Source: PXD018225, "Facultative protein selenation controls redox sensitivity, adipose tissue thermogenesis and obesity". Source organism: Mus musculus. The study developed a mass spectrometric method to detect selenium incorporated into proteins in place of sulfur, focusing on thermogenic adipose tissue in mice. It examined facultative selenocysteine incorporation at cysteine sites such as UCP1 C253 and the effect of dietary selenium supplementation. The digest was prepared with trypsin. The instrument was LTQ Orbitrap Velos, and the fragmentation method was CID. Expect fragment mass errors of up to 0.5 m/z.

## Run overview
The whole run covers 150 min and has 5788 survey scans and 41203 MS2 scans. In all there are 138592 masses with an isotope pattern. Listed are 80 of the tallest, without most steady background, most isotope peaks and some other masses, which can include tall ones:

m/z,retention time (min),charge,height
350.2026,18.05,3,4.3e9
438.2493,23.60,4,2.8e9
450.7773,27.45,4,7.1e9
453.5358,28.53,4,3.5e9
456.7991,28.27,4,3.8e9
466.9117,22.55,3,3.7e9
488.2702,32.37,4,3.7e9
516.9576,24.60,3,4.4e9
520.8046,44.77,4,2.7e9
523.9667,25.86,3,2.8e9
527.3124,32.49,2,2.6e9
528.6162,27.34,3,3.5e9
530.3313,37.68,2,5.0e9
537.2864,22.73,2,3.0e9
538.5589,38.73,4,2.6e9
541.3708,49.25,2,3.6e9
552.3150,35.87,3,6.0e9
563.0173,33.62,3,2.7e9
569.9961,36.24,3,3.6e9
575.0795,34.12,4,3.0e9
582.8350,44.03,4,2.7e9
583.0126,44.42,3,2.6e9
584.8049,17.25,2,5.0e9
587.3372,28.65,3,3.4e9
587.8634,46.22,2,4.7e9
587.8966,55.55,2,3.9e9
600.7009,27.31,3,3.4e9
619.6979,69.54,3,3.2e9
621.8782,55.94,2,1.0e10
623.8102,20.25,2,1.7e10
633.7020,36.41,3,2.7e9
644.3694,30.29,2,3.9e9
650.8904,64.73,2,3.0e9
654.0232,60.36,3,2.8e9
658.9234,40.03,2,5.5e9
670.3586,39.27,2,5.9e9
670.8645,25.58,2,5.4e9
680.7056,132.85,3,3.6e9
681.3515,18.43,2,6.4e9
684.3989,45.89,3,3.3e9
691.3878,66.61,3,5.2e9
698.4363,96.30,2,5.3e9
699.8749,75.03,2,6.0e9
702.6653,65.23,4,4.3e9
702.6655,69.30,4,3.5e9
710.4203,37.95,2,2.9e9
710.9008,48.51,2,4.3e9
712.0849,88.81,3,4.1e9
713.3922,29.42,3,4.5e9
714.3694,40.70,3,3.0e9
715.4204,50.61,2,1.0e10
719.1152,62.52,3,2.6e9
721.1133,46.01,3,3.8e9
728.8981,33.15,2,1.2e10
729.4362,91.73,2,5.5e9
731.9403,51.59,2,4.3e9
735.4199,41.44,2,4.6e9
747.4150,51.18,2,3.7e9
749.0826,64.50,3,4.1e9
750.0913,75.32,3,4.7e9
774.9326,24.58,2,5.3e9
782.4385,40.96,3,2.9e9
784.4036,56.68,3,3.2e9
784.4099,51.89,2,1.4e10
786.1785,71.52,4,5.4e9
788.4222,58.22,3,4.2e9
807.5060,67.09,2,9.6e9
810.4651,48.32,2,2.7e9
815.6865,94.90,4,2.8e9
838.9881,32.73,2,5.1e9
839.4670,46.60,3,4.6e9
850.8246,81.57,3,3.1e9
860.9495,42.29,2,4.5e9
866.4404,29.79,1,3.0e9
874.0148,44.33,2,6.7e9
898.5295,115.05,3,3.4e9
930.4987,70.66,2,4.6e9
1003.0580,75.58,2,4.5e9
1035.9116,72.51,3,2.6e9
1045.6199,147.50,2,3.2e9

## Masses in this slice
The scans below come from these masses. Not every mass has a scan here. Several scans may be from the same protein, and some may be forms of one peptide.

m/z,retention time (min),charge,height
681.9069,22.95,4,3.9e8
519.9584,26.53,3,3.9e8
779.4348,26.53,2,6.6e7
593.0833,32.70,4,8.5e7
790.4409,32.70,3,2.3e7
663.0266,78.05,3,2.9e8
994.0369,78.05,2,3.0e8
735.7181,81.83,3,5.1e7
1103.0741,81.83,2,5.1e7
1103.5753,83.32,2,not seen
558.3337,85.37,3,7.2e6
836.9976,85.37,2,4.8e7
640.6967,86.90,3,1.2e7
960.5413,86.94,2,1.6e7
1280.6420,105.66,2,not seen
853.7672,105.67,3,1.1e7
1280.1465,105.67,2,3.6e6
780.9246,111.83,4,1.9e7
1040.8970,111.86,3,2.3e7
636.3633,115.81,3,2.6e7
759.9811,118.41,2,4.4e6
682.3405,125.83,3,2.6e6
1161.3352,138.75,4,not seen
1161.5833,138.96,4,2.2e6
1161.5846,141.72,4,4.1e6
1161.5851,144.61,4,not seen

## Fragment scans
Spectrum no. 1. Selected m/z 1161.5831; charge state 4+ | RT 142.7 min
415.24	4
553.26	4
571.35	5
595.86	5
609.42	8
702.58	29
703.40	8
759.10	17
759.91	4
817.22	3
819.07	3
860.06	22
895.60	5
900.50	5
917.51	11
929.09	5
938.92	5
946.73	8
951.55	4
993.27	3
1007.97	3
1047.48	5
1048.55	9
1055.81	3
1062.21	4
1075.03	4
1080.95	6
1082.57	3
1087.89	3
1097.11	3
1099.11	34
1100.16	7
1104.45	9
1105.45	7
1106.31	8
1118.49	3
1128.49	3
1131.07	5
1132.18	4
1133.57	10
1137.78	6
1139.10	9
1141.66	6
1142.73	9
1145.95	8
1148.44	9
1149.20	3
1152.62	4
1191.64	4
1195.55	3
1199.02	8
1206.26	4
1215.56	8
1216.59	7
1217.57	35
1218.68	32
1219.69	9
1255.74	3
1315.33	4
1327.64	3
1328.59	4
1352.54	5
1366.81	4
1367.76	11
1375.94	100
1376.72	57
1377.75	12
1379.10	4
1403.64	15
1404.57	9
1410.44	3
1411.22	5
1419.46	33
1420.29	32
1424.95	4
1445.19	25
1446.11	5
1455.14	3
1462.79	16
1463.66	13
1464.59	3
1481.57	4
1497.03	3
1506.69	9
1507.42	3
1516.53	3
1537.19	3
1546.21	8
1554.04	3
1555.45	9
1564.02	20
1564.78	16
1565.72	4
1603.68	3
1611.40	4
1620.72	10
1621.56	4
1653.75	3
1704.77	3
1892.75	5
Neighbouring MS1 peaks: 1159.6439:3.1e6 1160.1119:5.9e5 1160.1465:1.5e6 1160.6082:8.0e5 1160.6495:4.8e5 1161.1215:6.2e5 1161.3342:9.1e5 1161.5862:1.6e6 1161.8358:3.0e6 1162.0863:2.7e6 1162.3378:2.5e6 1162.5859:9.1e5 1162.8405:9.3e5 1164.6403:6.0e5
Ion assignments: 609.42 -> b9++, 702.58 -> b10++ or y13-H2O++, 759.10 -> b11++, 860.06 -> b13++, 900.50 -> b6, 1047.48 -> b7, 1099.11 -> y19++, 1104.45 -> b8, 1105.45 -> b8 M+1, 1148.44 -> y20++, 1191.64 -> y11, 1199.02 -> y21++, 1217.57 -> b9, 1218.68 -> b9 M+1, 1327.64 -> y23++, 1375.94 -> y24++, 1403.64 -> b10, 1404.57 -> b10 M+1, 1419.46 -> y25++, 1506.69 -> y27++, 1555.45 -> y28-H2O++, 1564.02 -> y28++, 1620.72 -> y29++ or y15-NH3
Candidate: (tmt)-VQADEQFGIWLDSSSPEQTVPYLWSEETPTTPIGQ(deam)AIHR (prob. 0.70); alternatively something else (prob. 0.30)
From: Cytoplasmic dynein 1 heavy chain 1 (Dync1h1, Q9JHU4), if the peptide is right

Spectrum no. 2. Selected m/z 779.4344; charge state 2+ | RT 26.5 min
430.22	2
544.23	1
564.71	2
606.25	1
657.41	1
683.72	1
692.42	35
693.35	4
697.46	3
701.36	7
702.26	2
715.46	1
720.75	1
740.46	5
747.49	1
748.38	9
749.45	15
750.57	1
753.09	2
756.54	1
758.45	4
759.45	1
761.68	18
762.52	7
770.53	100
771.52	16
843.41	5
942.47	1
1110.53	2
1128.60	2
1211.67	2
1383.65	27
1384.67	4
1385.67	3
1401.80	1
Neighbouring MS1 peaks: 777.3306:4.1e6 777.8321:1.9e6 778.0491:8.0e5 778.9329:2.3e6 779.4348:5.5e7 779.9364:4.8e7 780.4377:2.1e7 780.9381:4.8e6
Ion assignments: 430.22 -> b2, 544.23 -> b3, 692.42 -> b11++, 770.53 -> precursor-H2O++, 843.41 -> b6, 942.47 -> b7, 1211.67 -> b9, 1383.65 -> b11, 1384.67 -> b11 M+1
Candidate: (tmt)-AENLGEVLRGDR (prob. 0.99)
From: Transmembrane 9 superfamily member 4 (Tm9sf4, Q8BH24)

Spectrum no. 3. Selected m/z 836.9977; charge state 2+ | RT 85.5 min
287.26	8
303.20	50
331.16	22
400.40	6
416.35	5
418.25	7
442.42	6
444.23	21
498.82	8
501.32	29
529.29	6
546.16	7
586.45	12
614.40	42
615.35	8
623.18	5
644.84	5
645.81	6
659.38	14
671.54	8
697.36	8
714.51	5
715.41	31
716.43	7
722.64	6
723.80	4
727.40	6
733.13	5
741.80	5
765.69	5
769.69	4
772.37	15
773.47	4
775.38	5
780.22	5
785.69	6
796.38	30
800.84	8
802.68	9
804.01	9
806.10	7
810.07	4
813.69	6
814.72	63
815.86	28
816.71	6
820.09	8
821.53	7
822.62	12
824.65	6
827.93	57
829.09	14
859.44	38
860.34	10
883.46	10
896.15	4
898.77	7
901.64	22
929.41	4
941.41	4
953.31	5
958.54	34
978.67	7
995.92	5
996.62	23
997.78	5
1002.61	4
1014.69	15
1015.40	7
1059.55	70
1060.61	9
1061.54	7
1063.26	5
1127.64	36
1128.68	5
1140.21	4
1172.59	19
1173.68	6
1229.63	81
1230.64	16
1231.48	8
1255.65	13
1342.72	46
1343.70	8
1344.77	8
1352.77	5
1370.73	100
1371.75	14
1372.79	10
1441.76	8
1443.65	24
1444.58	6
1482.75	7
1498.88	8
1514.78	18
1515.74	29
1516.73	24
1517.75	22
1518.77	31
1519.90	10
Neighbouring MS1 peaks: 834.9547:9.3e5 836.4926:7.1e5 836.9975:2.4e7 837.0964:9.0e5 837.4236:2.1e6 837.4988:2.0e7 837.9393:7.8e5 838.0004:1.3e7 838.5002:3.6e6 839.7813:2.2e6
Ion assignments: 303.20 -> a1 or y3, 331.16 -> b1, 416.35 -> a2, 418.25 -> y4, 444.23 -> b2, 501.32 -> b3, 529.29 -> y5-NH3, 546.16 -> y5, 586.45 -> a4, 614.40 -> b4, 659.38 -> y6, 697.36 -> b5-H2O, 715.41 -> b5, 716.43 -> b5 M+1, 772.37 -> y7, 773.47 -> y7 M+1, 796.38 -> b6-H2O, 827.93 -> precursor-H2O++, 859.44 -> y8, 860.34 -> y8 M+1, 883.46 -> b7-H2O, 901.64 -> b7, 941.41 -> y9-NH3, 958.54 -> y9, 996.62 -> b8-H2O, 997.78 -> b8-H2O M+1, 1014.69 -> b8, 1059.55 -> y10, 1060.61 -> y10 M+1, 1127.64 -> b9, 1128.68 -> b9 M+1, 1172.59 -> y11, 1173.68 -> y11 M+1, 1229.63 -> y12, 1230.64 -> y12 M+1, 1255.65 -> b10, 1342.72 -> y13, 1343.70 -> y13 M+1, 1352.77 -> b11-H2O, 1370.73 -> b11, 1371.75 -> b11 M+1, 1441.76 -> b12, 1498.88 -> b13
Candidate: (tmt)-TLGLTVSLIQDAGR (prob. 0.99)
From: Peptidyl-tRNA hydrolase 2, mitochondrial (Ptrh2, Q8R2Y8)

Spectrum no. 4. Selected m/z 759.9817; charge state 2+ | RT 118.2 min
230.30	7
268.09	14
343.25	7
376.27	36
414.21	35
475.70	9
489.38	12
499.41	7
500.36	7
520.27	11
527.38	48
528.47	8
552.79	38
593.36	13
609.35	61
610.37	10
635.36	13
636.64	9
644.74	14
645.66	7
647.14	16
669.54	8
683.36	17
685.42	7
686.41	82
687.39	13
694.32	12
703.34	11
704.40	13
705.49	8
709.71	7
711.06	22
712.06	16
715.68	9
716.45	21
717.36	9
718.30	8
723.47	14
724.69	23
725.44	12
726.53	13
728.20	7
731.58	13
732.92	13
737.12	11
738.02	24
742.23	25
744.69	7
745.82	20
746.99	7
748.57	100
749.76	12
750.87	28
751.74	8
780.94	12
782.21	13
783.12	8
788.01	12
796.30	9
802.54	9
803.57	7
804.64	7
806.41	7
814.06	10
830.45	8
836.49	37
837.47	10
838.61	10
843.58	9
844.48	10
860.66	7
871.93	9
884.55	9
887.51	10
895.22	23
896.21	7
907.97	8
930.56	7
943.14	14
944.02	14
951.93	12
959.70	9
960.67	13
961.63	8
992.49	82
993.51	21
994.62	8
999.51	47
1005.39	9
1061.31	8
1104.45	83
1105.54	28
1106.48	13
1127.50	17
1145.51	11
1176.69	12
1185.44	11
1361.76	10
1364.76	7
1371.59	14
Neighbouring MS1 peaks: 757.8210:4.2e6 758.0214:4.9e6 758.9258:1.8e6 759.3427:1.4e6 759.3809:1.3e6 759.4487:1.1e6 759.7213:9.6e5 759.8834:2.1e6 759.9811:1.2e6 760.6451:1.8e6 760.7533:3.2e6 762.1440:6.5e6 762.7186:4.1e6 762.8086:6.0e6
Ion assignments: 343.25 -> b1, 376.27 -> y1, 414.21 -> b2, 499.41 -> a3, 527.38 -> b3, 528.47 -> b3 M+1, 635.36 -> y4, 750.87 -> precursor-H2O++, 782.21 -> y5, 783.12 -> y5 M+1, 884.55 -> b6, 992.49 -> y7, 993.51 -> y7 M+1, 1176.69 -> y9
Candidate: (tmt)-LALPLFGAMK(tmt) (prob. 0.99)
From: Solute carrier family 4 (anion exchanger), member 1, adaptor protein (Slc4a1ap, E9PX68)

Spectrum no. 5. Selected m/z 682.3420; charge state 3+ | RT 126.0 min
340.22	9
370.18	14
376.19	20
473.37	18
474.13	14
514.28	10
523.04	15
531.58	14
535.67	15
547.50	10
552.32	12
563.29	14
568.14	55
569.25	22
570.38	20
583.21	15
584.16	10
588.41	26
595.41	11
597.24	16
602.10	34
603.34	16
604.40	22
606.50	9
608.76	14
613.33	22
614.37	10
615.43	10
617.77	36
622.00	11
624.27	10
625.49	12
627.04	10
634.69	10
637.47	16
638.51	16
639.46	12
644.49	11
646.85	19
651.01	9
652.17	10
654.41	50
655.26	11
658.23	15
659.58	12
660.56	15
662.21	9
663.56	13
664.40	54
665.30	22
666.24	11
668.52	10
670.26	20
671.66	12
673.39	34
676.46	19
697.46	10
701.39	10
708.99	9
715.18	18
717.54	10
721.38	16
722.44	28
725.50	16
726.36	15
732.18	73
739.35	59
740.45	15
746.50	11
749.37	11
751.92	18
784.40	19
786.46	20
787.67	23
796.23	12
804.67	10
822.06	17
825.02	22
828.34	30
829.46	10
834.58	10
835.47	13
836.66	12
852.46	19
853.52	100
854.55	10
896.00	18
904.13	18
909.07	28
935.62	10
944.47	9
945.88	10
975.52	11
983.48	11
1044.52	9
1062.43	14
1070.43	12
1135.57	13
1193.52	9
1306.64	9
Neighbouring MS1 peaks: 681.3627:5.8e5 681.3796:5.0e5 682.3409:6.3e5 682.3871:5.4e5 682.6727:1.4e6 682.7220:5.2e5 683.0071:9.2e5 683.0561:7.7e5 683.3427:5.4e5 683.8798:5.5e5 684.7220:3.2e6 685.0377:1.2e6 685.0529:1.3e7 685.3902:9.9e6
Ion assignments: 535.67 -> y8++, 597.24 -> b8++, 602.10 -> y4, 676.46 -> precursor-H2O+++, 715.18 -> b4, 722.44 -> b10++, 739.35 -> y5, 740.45 -> y5 M+1, 786.46 -> b11++, 822.06 -> b12++, 828.34 -> b5, 829.46 -> b5 M+1, 852.46 -> y6, 975.52 -> b6, 983.48 -> y7, 1062.43 -> b7, 1070.43 -> y8, 1193.52 -> b8, 1306.64 -> b9
Candidate: (tmt)-C(nem)LGSLFSMLHQAC(nem)R (prob. 0.99)
From: Cytoplasmic dynein 1 heavy chain 1 (Dync1h1, Q9JHU4)

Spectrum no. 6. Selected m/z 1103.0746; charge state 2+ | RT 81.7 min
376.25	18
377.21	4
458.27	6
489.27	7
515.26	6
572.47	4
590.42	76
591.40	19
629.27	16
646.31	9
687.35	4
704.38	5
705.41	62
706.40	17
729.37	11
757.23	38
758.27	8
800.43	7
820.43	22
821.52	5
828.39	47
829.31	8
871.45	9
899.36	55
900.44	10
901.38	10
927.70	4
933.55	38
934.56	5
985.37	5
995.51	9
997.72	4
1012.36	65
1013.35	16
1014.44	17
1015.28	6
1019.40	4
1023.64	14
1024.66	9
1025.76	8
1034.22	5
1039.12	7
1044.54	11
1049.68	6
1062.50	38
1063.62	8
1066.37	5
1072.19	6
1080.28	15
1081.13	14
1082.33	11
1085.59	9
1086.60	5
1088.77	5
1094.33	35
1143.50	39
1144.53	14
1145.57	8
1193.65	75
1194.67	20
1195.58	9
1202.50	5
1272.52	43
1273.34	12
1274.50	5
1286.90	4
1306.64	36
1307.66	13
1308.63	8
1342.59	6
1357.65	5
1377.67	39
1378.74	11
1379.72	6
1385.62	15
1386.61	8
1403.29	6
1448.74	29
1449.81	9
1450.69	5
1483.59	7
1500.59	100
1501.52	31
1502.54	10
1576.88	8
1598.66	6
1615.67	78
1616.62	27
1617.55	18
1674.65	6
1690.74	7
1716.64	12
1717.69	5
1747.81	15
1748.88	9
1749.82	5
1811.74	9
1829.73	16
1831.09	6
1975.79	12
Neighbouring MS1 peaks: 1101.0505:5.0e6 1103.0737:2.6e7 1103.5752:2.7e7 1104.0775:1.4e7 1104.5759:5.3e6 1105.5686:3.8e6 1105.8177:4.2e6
Ion assignments: 376.25 -> y1, 377.21 -> y1 M+1, 458.27 -> b1, 489.27 -> y2, 515.26 -> b2, 590.42 -> y3, 591.40 -> y3 M+1, 629.27 -> b3, 687.35 -> y4-H2O, 705.41 -> y4, 706.40 -> y4 M+1, 729.37 -> a4, 757.23 -> b4, 758.27 -> b4 M+1, 800.43 -> a5, 820.43 -> y5, 821.52 -> y5 M+1, 828.39 -> b5, 829.31 -> b5 M+1, 871.45 -> a6, 899.36 -> b6, 900.44 -> b6 M+1, 933.55 -> y6, 934.56 -> y6 M+1, 995.51 -> b7-NH3, 1012.36 -> b7, 1013.35 -> b7 M+1, 1044.54 -> y7-H2O, 1062.50 -> y7, 1063.62 -> y7 M+1, 1094.33 -> precursor-H2O++, 1143.50 -> b8, 1144.53 -> b8 M+1, 1193.65 -> y8, 1194.67 -> y8 M+1, 1272.52 -> b9, 1273.34 -> b9 M+1, 1306.64 -> y9, 1307.66 -> y9 M+1, 1357.65 -> a10, 1377.67 -> y10, 1378.74 -> y10 M+1, 1385.62 -> b10, 1386.61 -> b10 M+1, 1448.74 -> y11, 1449.81 -> y11 M+1, 1483.59 -> b11-NH3, 1500.59 -> b11, 1501.52 -> b11 M+1, 1576.88 -> y12, 1598.66 -> b12-NH3, 1615.67 -> b12, 1616.62 -> b12 M+1, 1690.74 -> y13, 1716.64 -> b13, 1717.69 -> b13 M+1, 1747.81 -> y14, 1748.88 -> y14 M+1, 1811.74 -> b14-H2O, 1829.73 -> b14
Candidate: (tmt)-C(nem)GNQAAIMELDDTLK(tmt) (prob. 0.99)
From: Serine/threonine-protein phosphatase 2A catalytic subunit alpha isoform (Ppp2ca, P63330) (or a close relative)

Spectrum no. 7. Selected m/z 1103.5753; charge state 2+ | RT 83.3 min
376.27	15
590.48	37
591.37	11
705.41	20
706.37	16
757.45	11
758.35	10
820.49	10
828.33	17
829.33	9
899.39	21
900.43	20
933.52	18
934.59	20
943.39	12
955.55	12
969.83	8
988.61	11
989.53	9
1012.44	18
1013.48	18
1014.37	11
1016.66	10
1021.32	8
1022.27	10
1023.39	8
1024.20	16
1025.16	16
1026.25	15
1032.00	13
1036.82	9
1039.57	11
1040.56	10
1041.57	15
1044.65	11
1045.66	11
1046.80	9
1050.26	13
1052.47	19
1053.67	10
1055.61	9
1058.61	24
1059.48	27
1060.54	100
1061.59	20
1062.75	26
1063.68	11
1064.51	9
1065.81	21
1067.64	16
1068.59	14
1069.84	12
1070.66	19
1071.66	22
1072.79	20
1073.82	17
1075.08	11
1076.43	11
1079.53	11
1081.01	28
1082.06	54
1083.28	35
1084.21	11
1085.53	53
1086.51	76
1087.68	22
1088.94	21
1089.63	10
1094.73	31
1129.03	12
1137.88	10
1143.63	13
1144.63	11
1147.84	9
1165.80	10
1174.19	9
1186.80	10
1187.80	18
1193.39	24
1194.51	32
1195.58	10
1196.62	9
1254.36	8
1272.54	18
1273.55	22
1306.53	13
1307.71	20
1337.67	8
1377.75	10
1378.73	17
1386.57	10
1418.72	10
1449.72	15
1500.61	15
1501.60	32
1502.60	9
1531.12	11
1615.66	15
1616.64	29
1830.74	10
Ion assignments: 376.27 -> y1, 590.48 -> y3, 591.37 -> y3 M+1, 705.41 -> y4, 757.45 -> b4, 820.49 -> y5, 828.33 -> b5, 829.33 -> b5 M+1, 899.39 -> b6, 933.52 -> y6, 1012.44 -> b7, 1062.75 -> y7, 1063.68 -> y7 M+1, 1143.63 -> b8, 1144.63 -> b8 M+1, 1272.54 -> b9, 1306.53 -> y9, 1377.75 -> y10, 1500.61 -> b11, 1615.66 -> b12
Candidate: (tmt)-C(nem)GNQAAIMELDDTLK(tmt) picked at isotope +1 (prob. 0.95)
From: Serine/threonine-protein phosphatase 2A catalytic subunit alpha isoform (Ppp2ca, P63330) (or a close relative)

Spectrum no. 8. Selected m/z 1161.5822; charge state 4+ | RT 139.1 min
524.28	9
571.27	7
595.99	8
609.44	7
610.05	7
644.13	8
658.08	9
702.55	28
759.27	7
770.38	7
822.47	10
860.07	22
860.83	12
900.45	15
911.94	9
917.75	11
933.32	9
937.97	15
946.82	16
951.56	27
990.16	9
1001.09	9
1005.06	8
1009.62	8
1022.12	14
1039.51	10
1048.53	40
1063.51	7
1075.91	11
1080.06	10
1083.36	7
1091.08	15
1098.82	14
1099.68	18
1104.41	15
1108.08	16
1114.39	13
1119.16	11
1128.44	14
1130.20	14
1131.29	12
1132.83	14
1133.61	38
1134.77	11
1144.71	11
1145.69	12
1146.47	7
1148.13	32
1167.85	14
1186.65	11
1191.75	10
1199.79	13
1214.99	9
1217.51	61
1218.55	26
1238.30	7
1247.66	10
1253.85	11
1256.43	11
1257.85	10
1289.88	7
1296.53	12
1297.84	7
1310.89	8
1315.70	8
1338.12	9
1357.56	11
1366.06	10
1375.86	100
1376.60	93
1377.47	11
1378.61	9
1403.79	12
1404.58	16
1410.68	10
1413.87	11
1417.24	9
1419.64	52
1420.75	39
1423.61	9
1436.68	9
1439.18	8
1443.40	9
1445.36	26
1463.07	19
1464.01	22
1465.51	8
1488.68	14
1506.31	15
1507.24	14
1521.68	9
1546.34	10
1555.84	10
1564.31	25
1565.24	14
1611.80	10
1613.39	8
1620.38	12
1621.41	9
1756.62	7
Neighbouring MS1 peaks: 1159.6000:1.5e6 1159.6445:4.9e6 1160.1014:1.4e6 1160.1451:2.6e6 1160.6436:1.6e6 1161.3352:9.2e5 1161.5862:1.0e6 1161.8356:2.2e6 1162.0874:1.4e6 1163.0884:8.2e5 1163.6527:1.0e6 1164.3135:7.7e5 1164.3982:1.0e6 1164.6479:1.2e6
Ion assignments: 595.99 -> y11++, 609.44 -> b9++, 900.45 -> b6, 1098.82 -> y19++, 1104.41 -> b8, 1148.13 -> y20++, 1217.51 -> b9, 1218.55 -> b9 M+1, 1375.86 -> y24++, 1419.64 -> y25++, 1463.07 -> y26++, 1506.31 -> y27++, 1620.38 -> y29++
Candidate: (tmt)-VQADEQFGIWLDSSSPEQTVPYLWSEETPTTPIGQAIHR picked at isotope +1 (prob. 0.85); alternatively something else (prob. 0.15)
From: Cytoplasmic dynein 1 heavy chain 1 (Dync1h1, Q9JHU4)

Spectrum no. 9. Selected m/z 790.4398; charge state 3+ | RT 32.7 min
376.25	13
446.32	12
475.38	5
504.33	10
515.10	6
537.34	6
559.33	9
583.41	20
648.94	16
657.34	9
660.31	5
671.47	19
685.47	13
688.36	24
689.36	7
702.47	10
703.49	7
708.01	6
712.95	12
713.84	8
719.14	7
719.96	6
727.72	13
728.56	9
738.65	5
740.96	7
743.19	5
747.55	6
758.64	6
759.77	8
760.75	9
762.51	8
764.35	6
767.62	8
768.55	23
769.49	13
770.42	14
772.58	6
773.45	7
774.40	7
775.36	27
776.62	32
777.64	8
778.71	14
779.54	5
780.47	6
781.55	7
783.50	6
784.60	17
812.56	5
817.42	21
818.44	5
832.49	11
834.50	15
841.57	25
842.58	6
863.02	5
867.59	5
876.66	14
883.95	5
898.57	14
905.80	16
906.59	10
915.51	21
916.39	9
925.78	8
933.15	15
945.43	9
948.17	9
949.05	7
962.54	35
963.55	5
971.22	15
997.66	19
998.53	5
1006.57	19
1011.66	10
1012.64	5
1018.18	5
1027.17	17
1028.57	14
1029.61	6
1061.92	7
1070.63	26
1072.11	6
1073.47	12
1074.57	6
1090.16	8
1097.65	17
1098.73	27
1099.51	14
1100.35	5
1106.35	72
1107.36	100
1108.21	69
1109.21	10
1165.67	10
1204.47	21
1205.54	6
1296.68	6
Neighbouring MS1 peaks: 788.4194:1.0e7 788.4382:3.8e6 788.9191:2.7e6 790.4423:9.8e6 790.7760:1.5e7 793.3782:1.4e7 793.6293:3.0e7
Ion assignments: 376.25 -> y1, 446.32 -> b2, 559.33 -> b3, 583.41 -> y8++, 648.94 -> y9++, 671.47 -> b9++, 688.36 -> b4, 689.36 -> b4 M+1, 702.47 -> y4, 712.95 -> y10++, 727.72 -> b10++, 776.62 -> y11++ or b11-NH3++, 783.50 -> y5-H2O, 817.42 -> b5, 818.44 -> b5 M+1, 834.50 -> b12++, 841.57 -> y12++, 863.02 -> b13++, 898.57 -> y6-NH3, 915.51 -> y6, 916.39 -> y6 M+1, 945.43 -> b6, 962.54 -> y14++, 997.66 -> b15++, 1011.66 -> y7-NH3, 1012.64 -> y7-NH3 M+1, 1027.17 -> y15++, 1028.57 -> y7, 1029.61 -> y7 M+1, 1073.47 -> b7, 1074.57 -> b7 M+1, 1165.67 -> y8, 1204.47 -> b8, 1205.54 -> b8 M+1, 1296.68 -> y9
Candidate: (tmt)-SELEEQQMHLNVGLRK(tmt) (prob. 0.99)
From: Cytoplasmic dynein 1 heavy chain 1 (Dync1h1, Q9JHU4)

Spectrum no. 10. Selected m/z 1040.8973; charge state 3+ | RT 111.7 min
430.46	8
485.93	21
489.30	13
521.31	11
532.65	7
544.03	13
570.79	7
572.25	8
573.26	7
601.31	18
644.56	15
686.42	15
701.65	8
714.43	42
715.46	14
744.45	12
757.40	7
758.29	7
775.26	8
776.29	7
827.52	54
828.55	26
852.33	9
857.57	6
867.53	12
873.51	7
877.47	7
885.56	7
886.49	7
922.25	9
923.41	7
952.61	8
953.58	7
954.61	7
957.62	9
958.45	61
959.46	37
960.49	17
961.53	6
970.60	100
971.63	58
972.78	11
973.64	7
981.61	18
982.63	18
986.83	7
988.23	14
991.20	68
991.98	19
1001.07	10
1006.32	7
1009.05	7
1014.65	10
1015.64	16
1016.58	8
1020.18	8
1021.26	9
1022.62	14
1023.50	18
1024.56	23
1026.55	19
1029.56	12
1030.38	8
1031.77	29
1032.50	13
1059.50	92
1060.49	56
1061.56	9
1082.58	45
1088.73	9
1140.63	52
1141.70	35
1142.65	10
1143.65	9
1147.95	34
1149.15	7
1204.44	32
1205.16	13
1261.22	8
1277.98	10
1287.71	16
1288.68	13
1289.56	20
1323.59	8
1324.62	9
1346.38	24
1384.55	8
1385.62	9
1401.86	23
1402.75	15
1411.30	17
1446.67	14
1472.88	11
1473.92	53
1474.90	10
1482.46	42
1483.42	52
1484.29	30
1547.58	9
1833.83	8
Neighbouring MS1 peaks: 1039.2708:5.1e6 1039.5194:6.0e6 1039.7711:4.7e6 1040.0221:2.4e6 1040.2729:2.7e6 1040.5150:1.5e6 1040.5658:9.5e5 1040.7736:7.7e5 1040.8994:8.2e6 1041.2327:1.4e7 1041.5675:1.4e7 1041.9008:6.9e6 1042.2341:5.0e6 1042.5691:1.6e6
Ion assignments: 430.46 -> b2, 485.93 -> y6++ or y11-H2O+++, 570.79 -> y8++, 601.31 -> b4, 644.56 -> y9++, 686.42 -> a5, 701.65 -> y10++, 714.43 -> b5, 715.46 -> b5 M+1, 744.45 -> y4, 827.52 -> b6, 828.55 -> b6 M+1, 873.51 -> y5, 952.61 -> y6-H2O, 958.45 -> b7, 959.46 -> b7 M+1, 970.60 -> y6, 971.63 -> y6 M+1, 991.20 -> b15++, 1022.62 -> y15-H2O++, 1024.56 -> y7-NH3, 1031.77 -> y15++ or b16-H2O++, 1059.50 -> b8, 1060.49 -> b8 M+1, 1140.63 -> y8, 1141.70 -> y8 M+1, 1147.95 -> y17++, 1204.44 -> y18++, 1287.71 -> y9, 1288.68 -> y9 M+1, 1289.56 -> y20++, 1346.38 -> y21++, 1384.55 -> b10, 1401.86 -> y10, 1402.75 -> y10 M+1, 1472.88 -> y11, 1473.92 -> b22++, 1547.58 -> b11, 1833.83 -> b14
Candidate: (tmt)-AENGLLMTPC(nem)YTANFVAPEVLK(tmt)R (prob. 0.99)
From: Ribosomal protein S6 kinase alpha-3 (Rps6ka3, P18654) (or a close relative)

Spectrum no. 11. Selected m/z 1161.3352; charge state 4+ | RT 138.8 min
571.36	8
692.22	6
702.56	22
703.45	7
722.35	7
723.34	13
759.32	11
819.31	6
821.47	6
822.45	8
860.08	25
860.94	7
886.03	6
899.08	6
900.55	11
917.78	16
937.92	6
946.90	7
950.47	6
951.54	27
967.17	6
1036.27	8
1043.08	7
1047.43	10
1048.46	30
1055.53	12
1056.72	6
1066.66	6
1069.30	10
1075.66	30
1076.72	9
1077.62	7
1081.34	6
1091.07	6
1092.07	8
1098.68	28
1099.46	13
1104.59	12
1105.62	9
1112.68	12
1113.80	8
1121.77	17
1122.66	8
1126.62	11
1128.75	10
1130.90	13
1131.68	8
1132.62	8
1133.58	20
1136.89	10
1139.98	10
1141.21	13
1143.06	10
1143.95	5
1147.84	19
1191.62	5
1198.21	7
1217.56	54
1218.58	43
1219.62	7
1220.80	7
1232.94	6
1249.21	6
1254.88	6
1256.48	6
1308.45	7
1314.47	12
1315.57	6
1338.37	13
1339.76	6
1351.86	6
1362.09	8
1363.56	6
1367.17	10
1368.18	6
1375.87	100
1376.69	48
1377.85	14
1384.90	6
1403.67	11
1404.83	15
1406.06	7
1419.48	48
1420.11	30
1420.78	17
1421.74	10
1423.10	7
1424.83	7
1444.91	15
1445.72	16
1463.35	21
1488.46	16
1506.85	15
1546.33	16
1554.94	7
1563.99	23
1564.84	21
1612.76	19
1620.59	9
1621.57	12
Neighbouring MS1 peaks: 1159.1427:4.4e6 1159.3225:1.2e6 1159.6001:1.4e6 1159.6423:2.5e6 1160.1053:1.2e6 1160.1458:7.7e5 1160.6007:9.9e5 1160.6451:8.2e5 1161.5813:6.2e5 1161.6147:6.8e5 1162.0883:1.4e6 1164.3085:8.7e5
Ion assignments: 900.55 -> b6, 917.78 -> y24+++, 1047.43 -> b7, 1075.66 -> y10-H2O, 1076.72 -> y10-H2O M+1, 1098.68 -> y19++, 1104.59 -> b8, 1105.62 -> b8 M+1, 1217.56 -> b9, 1218.58 -> b9 M+1, 1375.87 -> y24++, 1403.67 -> b10, 1419.48 -> y25++, 1420.78 -> y13, 1421.74 -> y13 M+1, 1563.99 -> y28++, 1620.59 -> y29++
Candidate: (tmt)-VQADEQFGIWLDSSSPEQTVPYLWSEETPTTPIGQAIHR (prob. 0.90)
From: Cytoplasmic dynein 1 heavy chain 1 (Dync1h1, Q9JHU4)

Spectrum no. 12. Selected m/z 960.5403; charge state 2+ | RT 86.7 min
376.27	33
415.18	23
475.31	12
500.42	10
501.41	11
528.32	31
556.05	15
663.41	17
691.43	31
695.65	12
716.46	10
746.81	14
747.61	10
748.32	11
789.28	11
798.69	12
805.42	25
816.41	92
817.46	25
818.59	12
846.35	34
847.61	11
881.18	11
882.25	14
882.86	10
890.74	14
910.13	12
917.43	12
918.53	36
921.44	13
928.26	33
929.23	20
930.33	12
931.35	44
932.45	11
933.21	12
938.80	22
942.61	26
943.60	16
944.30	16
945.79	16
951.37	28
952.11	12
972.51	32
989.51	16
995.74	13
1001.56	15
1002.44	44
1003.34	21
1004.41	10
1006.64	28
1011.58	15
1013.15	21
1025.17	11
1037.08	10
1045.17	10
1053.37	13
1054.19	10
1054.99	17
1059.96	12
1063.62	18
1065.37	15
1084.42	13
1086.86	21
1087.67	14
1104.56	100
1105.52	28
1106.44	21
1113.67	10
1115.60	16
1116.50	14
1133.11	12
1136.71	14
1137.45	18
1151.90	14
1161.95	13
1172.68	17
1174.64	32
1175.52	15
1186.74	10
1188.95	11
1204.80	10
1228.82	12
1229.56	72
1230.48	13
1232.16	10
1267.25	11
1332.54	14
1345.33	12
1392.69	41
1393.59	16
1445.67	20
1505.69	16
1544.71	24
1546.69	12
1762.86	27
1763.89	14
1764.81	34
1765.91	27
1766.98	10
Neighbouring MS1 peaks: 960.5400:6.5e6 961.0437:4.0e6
Ion assignments: 376.27 -> y1, 415.18 -> b2, 475.31 -> y2, 528.32 -> b3, 663.41 -> a4, 691.43 -> b4, 748.32 -> b5, 805.42 -> b6, 816.41 -> y4, 817.46 -> y4 M+1, 918.53 -> b7, 931.35 -> y5, 932.45 -> y5 M+1, 951.37 -> precursor-H2O++, 972.51 -> b8-NH3, 989.51 -> b8, 1002.44 -> y6, 1003.34 -> y6 M+1, 1104.56 -> b9, 1105.52 -> b9 M+1, 1115.60 -> y7, 1116.50 -> y7 M+1, 1172.68 -> y8, 1229.56 -> y9, 1230.48 -> y9 M+1, 1332.54 -> b10, 1392.69 -> y10, 1393.59 -> y10 M+1, 1445.67 -> b11, 1505.69 -> y11, 1544.71 -> b12
Candidate: (tmt)-GQLYGGLADC(nem)LVK(tmt) (prob. 0.99)
From: Solute carrier family 25 member 34 (Slc25a34, A2ADF7)

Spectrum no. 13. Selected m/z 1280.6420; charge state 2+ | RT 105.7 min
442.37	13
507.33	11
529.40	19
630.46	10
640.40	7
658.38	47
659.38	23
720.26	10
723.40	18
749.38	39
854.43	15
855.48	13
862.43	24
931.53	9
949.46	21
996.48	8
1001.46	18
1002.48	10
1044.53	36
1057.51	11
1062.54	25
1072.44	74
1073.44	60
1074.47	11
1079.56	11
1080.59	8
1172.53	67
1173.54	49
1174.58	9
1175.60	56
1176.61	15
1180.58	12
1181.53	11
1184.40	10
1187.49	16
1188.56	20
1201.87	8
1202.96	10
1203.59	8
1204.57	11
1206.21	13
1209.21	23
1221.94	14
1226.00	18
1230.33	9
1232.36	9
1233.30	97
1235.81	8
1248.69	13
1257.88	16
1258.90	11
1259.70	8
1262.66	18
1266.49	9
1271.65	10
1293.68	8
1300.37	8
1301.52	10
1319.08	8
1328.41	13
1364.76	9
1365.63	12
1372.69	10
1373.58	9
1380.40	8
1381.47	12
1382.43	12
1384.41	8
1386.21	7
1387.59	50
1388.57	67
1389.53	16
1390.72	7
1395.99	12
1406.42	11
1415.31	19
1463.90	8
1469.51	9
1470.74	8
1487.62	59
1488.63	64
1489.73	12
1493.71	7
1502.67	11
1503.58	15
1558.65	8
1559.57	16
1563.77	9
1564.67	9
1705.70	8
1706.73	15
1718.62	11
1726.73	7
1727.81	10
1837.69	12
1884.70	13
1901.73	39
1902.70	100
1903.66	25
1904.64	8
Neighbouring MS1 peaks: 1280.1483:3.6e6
Ion assignments: 442.37 -> b2, 507.33 -> y2, 529.40 -> b3, 640.40 -> b4-H2O, 658.38 -> b4, 659.38 -> b4 M+1, 723.40 -> y4, 854.43 -> y5, 1001.46 -> y6, 1002.48 -> y6 M+1, 1057.51 -> b8, 1072.44 -> y7, 1073.44 -> y7 M+1, 1172.53 -> b9, 1173.54 -> b9 M+1, 1187.49 -> y8, 1372.69 -> b11, 1373.58 -> b11 M+1, 1387.59 -> y10, 1487.62 -> b12, 1488.63 -> b12 M+1, 1502.67 -> y11, 1558.65 -> b13, 1705.70 -> b14, 1901.73 -> y15
Candidate: (tmt)-VLSEPSSQDSLDAFMSEMK(tmt) picked at isotope +1 (prob. 0.30); alternatively (tmt)-VLSEPSSQ(deam)DSLDAFMSEMK(tmt) (prob. 0.10); alternatively something else (prob. 0.60)
Either deamidation, or the instrument picked a heavier isotope.
From: Solute carrier family 4 (anion exchanger), member 1, adaptor protein (Slc4a1ap, E9PX68), if the peptide is right

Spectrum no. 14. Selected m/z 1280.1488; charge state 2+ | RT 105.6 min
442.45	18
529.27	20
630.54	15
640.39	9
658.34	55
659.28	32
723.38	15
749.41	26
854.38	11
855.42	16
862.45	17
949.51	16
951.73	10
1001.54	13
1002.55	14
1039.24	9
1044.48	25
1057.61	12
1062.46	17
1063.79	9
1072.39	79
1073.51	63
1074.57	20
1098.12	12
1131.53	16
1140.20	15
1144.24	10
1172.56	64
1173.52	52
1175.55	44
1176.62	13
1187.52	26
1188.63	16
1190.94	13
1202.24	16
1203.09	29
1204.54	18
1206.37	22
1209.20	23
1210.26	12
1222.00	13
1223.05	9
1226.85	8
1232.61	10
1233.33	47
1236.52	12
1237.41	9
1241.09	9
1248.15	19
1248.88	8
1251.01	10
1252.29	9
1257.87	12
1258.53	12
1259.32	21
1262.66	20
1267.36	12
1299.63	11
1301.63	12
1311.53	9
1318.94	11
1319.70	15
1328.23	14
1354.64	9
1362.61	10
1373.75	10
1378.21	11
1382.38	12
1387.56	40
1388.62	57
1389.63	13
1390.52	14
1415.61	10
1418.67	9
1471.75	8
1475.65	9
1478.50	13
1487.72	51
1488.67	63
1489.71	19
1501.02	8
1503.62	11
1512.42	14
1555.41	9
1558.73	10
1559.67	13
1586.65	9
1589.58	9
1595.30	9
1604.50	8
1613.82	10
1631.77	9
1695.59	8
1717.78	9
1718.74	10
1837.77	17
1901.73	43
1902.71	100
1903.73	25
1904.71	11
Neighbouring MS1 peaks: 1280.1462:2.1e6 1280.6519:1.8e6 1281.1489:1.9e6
Ion assignments: 529.27 -> b3, 640.39 -> b4-H2O, 658.34 -> b4, 723.38 -> y4, 854.38 -> y5, 1001.54 -> y6, 1057.61 -> b8, 1072.39 -> y7, 1073.51 -> y7 M+1, 1172.56 -> b9, 1173.52 -> b9 M+1, 1187.52 -> y8, 1188.63 -> y8 M+1, 1354.64 -> b11-H2O, 1387.56 -> y10, 1487.72 -> b12, 1558.73 -> b13, 1717.78 -> y13, 1718.74 -> y13 M+1, 1901.73 -> y15
Candidate: (tmt)-VLSEPSSQDSLDAFMSEMK(tmt) (prob. 0.99)
From: Solute carrier family 4 (anion exchanger), member 1, adaptor protein (Slc4a1ap, E9PX68)

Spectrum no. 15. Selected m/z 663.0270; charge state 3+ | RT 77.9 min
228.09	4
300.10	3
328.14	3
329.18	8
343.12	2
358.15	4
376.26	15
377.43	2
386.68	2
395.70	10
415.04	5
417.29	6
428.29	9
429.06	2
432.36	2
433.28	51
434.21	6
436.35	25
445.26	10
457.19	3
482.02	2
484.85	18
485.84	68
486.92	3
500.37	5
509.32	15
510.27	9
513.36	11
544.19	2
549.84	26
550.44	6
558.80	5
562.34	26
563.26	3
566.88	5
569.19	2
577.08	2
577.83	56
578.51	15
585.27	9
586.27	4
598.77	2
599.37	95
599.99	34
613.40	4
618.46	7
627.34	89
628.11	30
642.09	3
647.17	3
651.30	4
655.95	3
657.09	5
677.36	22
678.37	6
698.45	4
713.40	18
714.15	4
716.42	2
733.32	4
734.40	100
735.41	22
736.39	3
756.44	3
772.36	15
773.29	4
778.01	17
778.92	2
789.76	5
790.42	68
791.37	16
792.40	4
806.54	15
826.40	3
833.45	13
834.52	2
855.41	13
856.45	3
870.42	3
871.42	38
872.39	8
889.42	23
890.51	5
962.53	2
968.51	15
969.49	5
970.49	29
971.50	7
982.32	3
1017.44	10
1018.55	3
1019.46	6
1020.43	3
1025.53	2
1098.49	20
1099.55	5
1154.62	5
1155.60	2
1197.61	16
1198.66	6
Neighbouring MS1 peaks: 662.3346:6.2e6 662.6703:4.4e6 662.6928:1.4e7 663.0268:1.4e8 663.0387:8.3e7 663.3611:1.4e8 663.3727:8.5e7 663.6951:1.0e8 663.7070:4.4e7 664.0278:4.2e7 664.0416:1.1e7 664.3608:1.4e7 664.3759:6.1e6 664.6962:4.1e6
Ion assignments: 358.15 -> b1, 376.26 -> y1, 377.43 -> y1 M+1, 395.70 -> y4++, 433.28 -> y2, 434.21 -> y2 M+1, 436.35 -> b6++, 445.26 -> a2 or y5++, 485.84 -> b7++, 509.32 -> y6++, 549.84 -> b8++ or y7-H2O++, 558.80 -> y7++, 562.34 -> y3, 563.26 -> y3 M+1, 599.37 -> b9++, 713.40 -> b10++, 772.36 -> b5, 778.01 -> b11++, 790.42 -> y4, 791.37 -> y4 M+1, 806.54 -> b12++ or y12-H2O++, 871.42 -> b6, 889.42 -> y5, 890.51 -> y5 M+1, 970.49 -> b7, 971.50 -> b7 M+1, 1017.44 -> y6, 1018.55 -> y6 M+1, 1098.49 -> b8 or y7-H2O, 1197.61 -> b9, 1198.66 -> b9 M+1
Candidate: (tmt)-QDLADVVQVC(nem)EGK(tmt) (prob. 0.99)
From: Cytoplasmic dynein 1 heavy chain 1 (Dync1h1, Q9JHU4)

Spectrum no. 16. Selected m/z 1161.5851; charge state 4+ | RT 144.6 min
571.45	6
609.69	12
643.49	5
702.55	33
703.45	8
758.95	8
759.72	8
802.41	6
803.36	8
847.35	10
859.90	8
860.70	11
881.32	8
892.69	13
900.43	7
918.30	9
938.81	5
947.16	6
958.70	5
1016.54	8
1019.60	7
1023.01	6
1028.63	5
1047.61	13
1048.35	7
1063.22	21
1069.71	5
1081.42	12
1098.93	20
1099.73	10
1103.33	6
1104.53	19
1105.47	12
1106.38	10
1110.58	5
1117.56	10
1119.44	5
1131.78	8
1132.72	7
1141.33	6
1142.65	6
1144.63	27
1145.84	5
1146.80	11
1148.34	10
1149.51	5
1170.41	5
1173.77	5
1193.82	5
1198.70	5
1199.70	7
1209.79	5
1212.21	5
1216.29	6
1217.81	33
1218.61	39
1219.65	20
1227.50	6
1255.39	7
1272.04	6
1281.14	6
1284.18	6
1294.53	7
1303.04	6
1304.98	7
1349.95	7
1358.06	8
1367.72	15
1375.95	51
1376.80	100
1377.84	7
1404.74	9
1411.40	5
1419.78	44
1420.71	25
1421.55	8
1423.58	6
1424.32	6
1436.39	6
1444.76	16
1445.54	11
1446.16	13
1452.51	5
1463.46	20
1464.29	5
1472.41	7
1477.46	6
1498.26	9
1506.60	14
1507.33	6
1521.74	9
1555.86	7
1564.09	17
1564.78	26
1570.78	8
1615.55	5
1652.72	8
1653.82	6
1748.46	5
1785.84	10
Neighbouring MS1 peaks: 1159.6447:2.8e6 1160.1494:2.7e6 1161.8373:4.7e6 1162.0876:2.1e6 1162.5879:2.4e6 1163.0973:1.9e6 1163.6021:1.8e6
Ion assignments: 643.49 -> b4, 702.55 -> b10++, 892.69 -> y8, 900.43 -> b6, 1047.61 -> b7, 1104.53 -> b8, 1105.47 -> b8 M+1, 1173.77 -> y11-H2O, 1217.81 -> b9, 1375.95 -> y24++ or a10, 1404.74 -> y13-NH3, 1419.78 -> y25++, 1463.46 -> y26++
Candidate: (tmt)-VQADEQFGIWLDSSSPEQTVPYLWSEETPTTPIGQ(deam)AIHR (prob. 0.25); alternatively (tmt)-VQADEQFGIWLDSSSPEQ(deam)TVPYLWSEETPTTPIGQAIHR (prob. 0.05); alternatively (tmt)-VQADEQFGIWLDSSSPEQTVPYLWSEETPTTPIGQAIHR picked at isotope +1 (prob. 0.05); alternatively something else (prob. 0.65)
From: Cytoplasmic dynein 1 heavy chain 1 (Dync1h1, Q9JHU4), if the peptide is right

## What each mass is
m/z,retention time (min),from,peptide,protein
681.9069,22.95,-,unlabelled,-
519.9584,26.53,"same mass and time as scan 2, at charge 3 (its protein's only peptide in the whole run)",(tmt)-AENLGEVLRGDR,Tm9sf4 (rests on one peptide)
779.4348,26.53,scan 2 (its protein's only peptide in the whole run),(tmt)-AENLGEVLRGDR,Tm9sf4 (rests on one peptide)
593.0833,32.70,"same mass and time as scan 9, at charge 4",(tmt)-SELEEQQMHLNVGLRK(tmt),Dync1h1
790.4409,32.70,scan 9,(tmt)-SELEEQQMHLNVGLRK(tmt),Dync1h1
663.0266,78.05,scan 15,(tmt)-QDLADVVQVC(nem)EGK(tmt),Dync1h1
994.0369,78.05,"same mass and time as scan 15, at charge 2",(tmt)-QDLADVVQVC(nem)EGK(tmt),Dync1h1
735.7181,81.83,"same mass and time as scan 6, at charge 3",(tmt)-C(nem)GNQAAIMELDDTLK(tmt),Ppp2ca (or a close relative)
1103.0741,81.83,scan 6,(tmt)-C(nem)GNQAAIMELDDTLK(tmt),Ppp2ca (or a close relative)
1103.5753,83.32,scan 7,(tmt)-C(nem)GNQAAIMELDDTLK(tmt) picked at isotope +1,Ppp2ca (or a close relative)
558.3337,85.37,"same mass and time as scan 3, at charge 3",(tmt)-TLGLTVSLIQDAGR,Ptrh2
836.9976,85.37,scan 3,(tmt)-TLGLTVSLIQDAGR,Ptrh2
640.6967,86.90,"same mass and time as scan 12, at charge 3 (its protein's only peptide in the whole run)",(tmt)-GQLYGGLADC(nem)LVK(tmt),Slc25a34 (rests on one peptide)
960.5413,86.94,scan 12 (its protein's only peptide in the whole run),(tmt)-GQLYGGLADC(nem)LVK(tmt),Slc25a34 (rests on one peptide)
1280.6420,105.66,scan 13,(tmt)-VLSEPSSQDSLDAFMSEMK(tmt) picked at isotope +1 (only a guess),"Slc4a1ap, if the peptide is right"
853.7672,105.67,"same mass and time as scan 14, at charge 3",(tmt)-VLSEPSSQDSLDAFMSEMK(tmt),Slc4a1ap
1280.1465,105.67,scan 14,(tmt)-VLSEPSSQDSLDAFMSEMK(tmt),Slc4a1ap
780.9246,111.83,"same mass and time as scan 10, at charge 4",(tmt)-AENGLLMTPC(nem)YTANFVAPEVLK(tmt)R,Rps6ka3 (or a close relative)
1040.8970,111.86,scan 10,(tmt)-AENGLLMTPC(nem)YTANFVAPEVLK(tmt)R,Rps6ka3 (or a close relative)
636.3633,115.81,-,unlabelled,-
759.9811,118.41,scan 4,(tmt)-LALPLFGAMK(tmt),Slc4a1ap
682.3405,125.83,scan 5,(tmt)-C(nem)LGSLFSMLHQAC(nem)R,Dync1h1
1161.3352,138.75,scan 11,(tmt)-VQADEQFGIWLDSSSPEQTVPYLWSEETPTTPIGQAIHR,Dync1h1
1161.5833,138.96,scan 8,(tmt)-VQADEQFGIWLDSSSPEQTVPYLWSEETPTTPIGQAIHR picked at isotope +1,Dync1h1
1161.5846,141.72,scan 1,(tmt)-VQADEQFGIWLDSSSPEQTVPYLWSEETPTTPIGQ(deam)AIHR (uncertain),"Dync1h1, if the peptide is right"
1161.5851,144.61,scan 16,(tmt)-VQADEQFGIWLDSSSPEQTVPYLWSEETPTTPIGQ(deam)AIHR (only a guess),"Dync1h1, if the peptide is right"

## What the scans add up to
- Scans 4 and 14: 2 peptides of Solute carrier family 4 (anion exchanger), member 1, adaptor protein (Slc4a1ap, E9PX68). These scans cover residues 472-490 and 549-558 of its 744 residues. Scan 13 may belong here too.
- Scans 5, 8, 9, 11 and 15: 4 peptides of Cytoplasmic dynein 1 heavy chain 1 (Dync1h1, Q9JHU4). These scans cover residues 2452-2465, 3190-3205, 3949-3987 and 4427-4439 of its 4644 residues. Scans 1 and 16 may belong here too.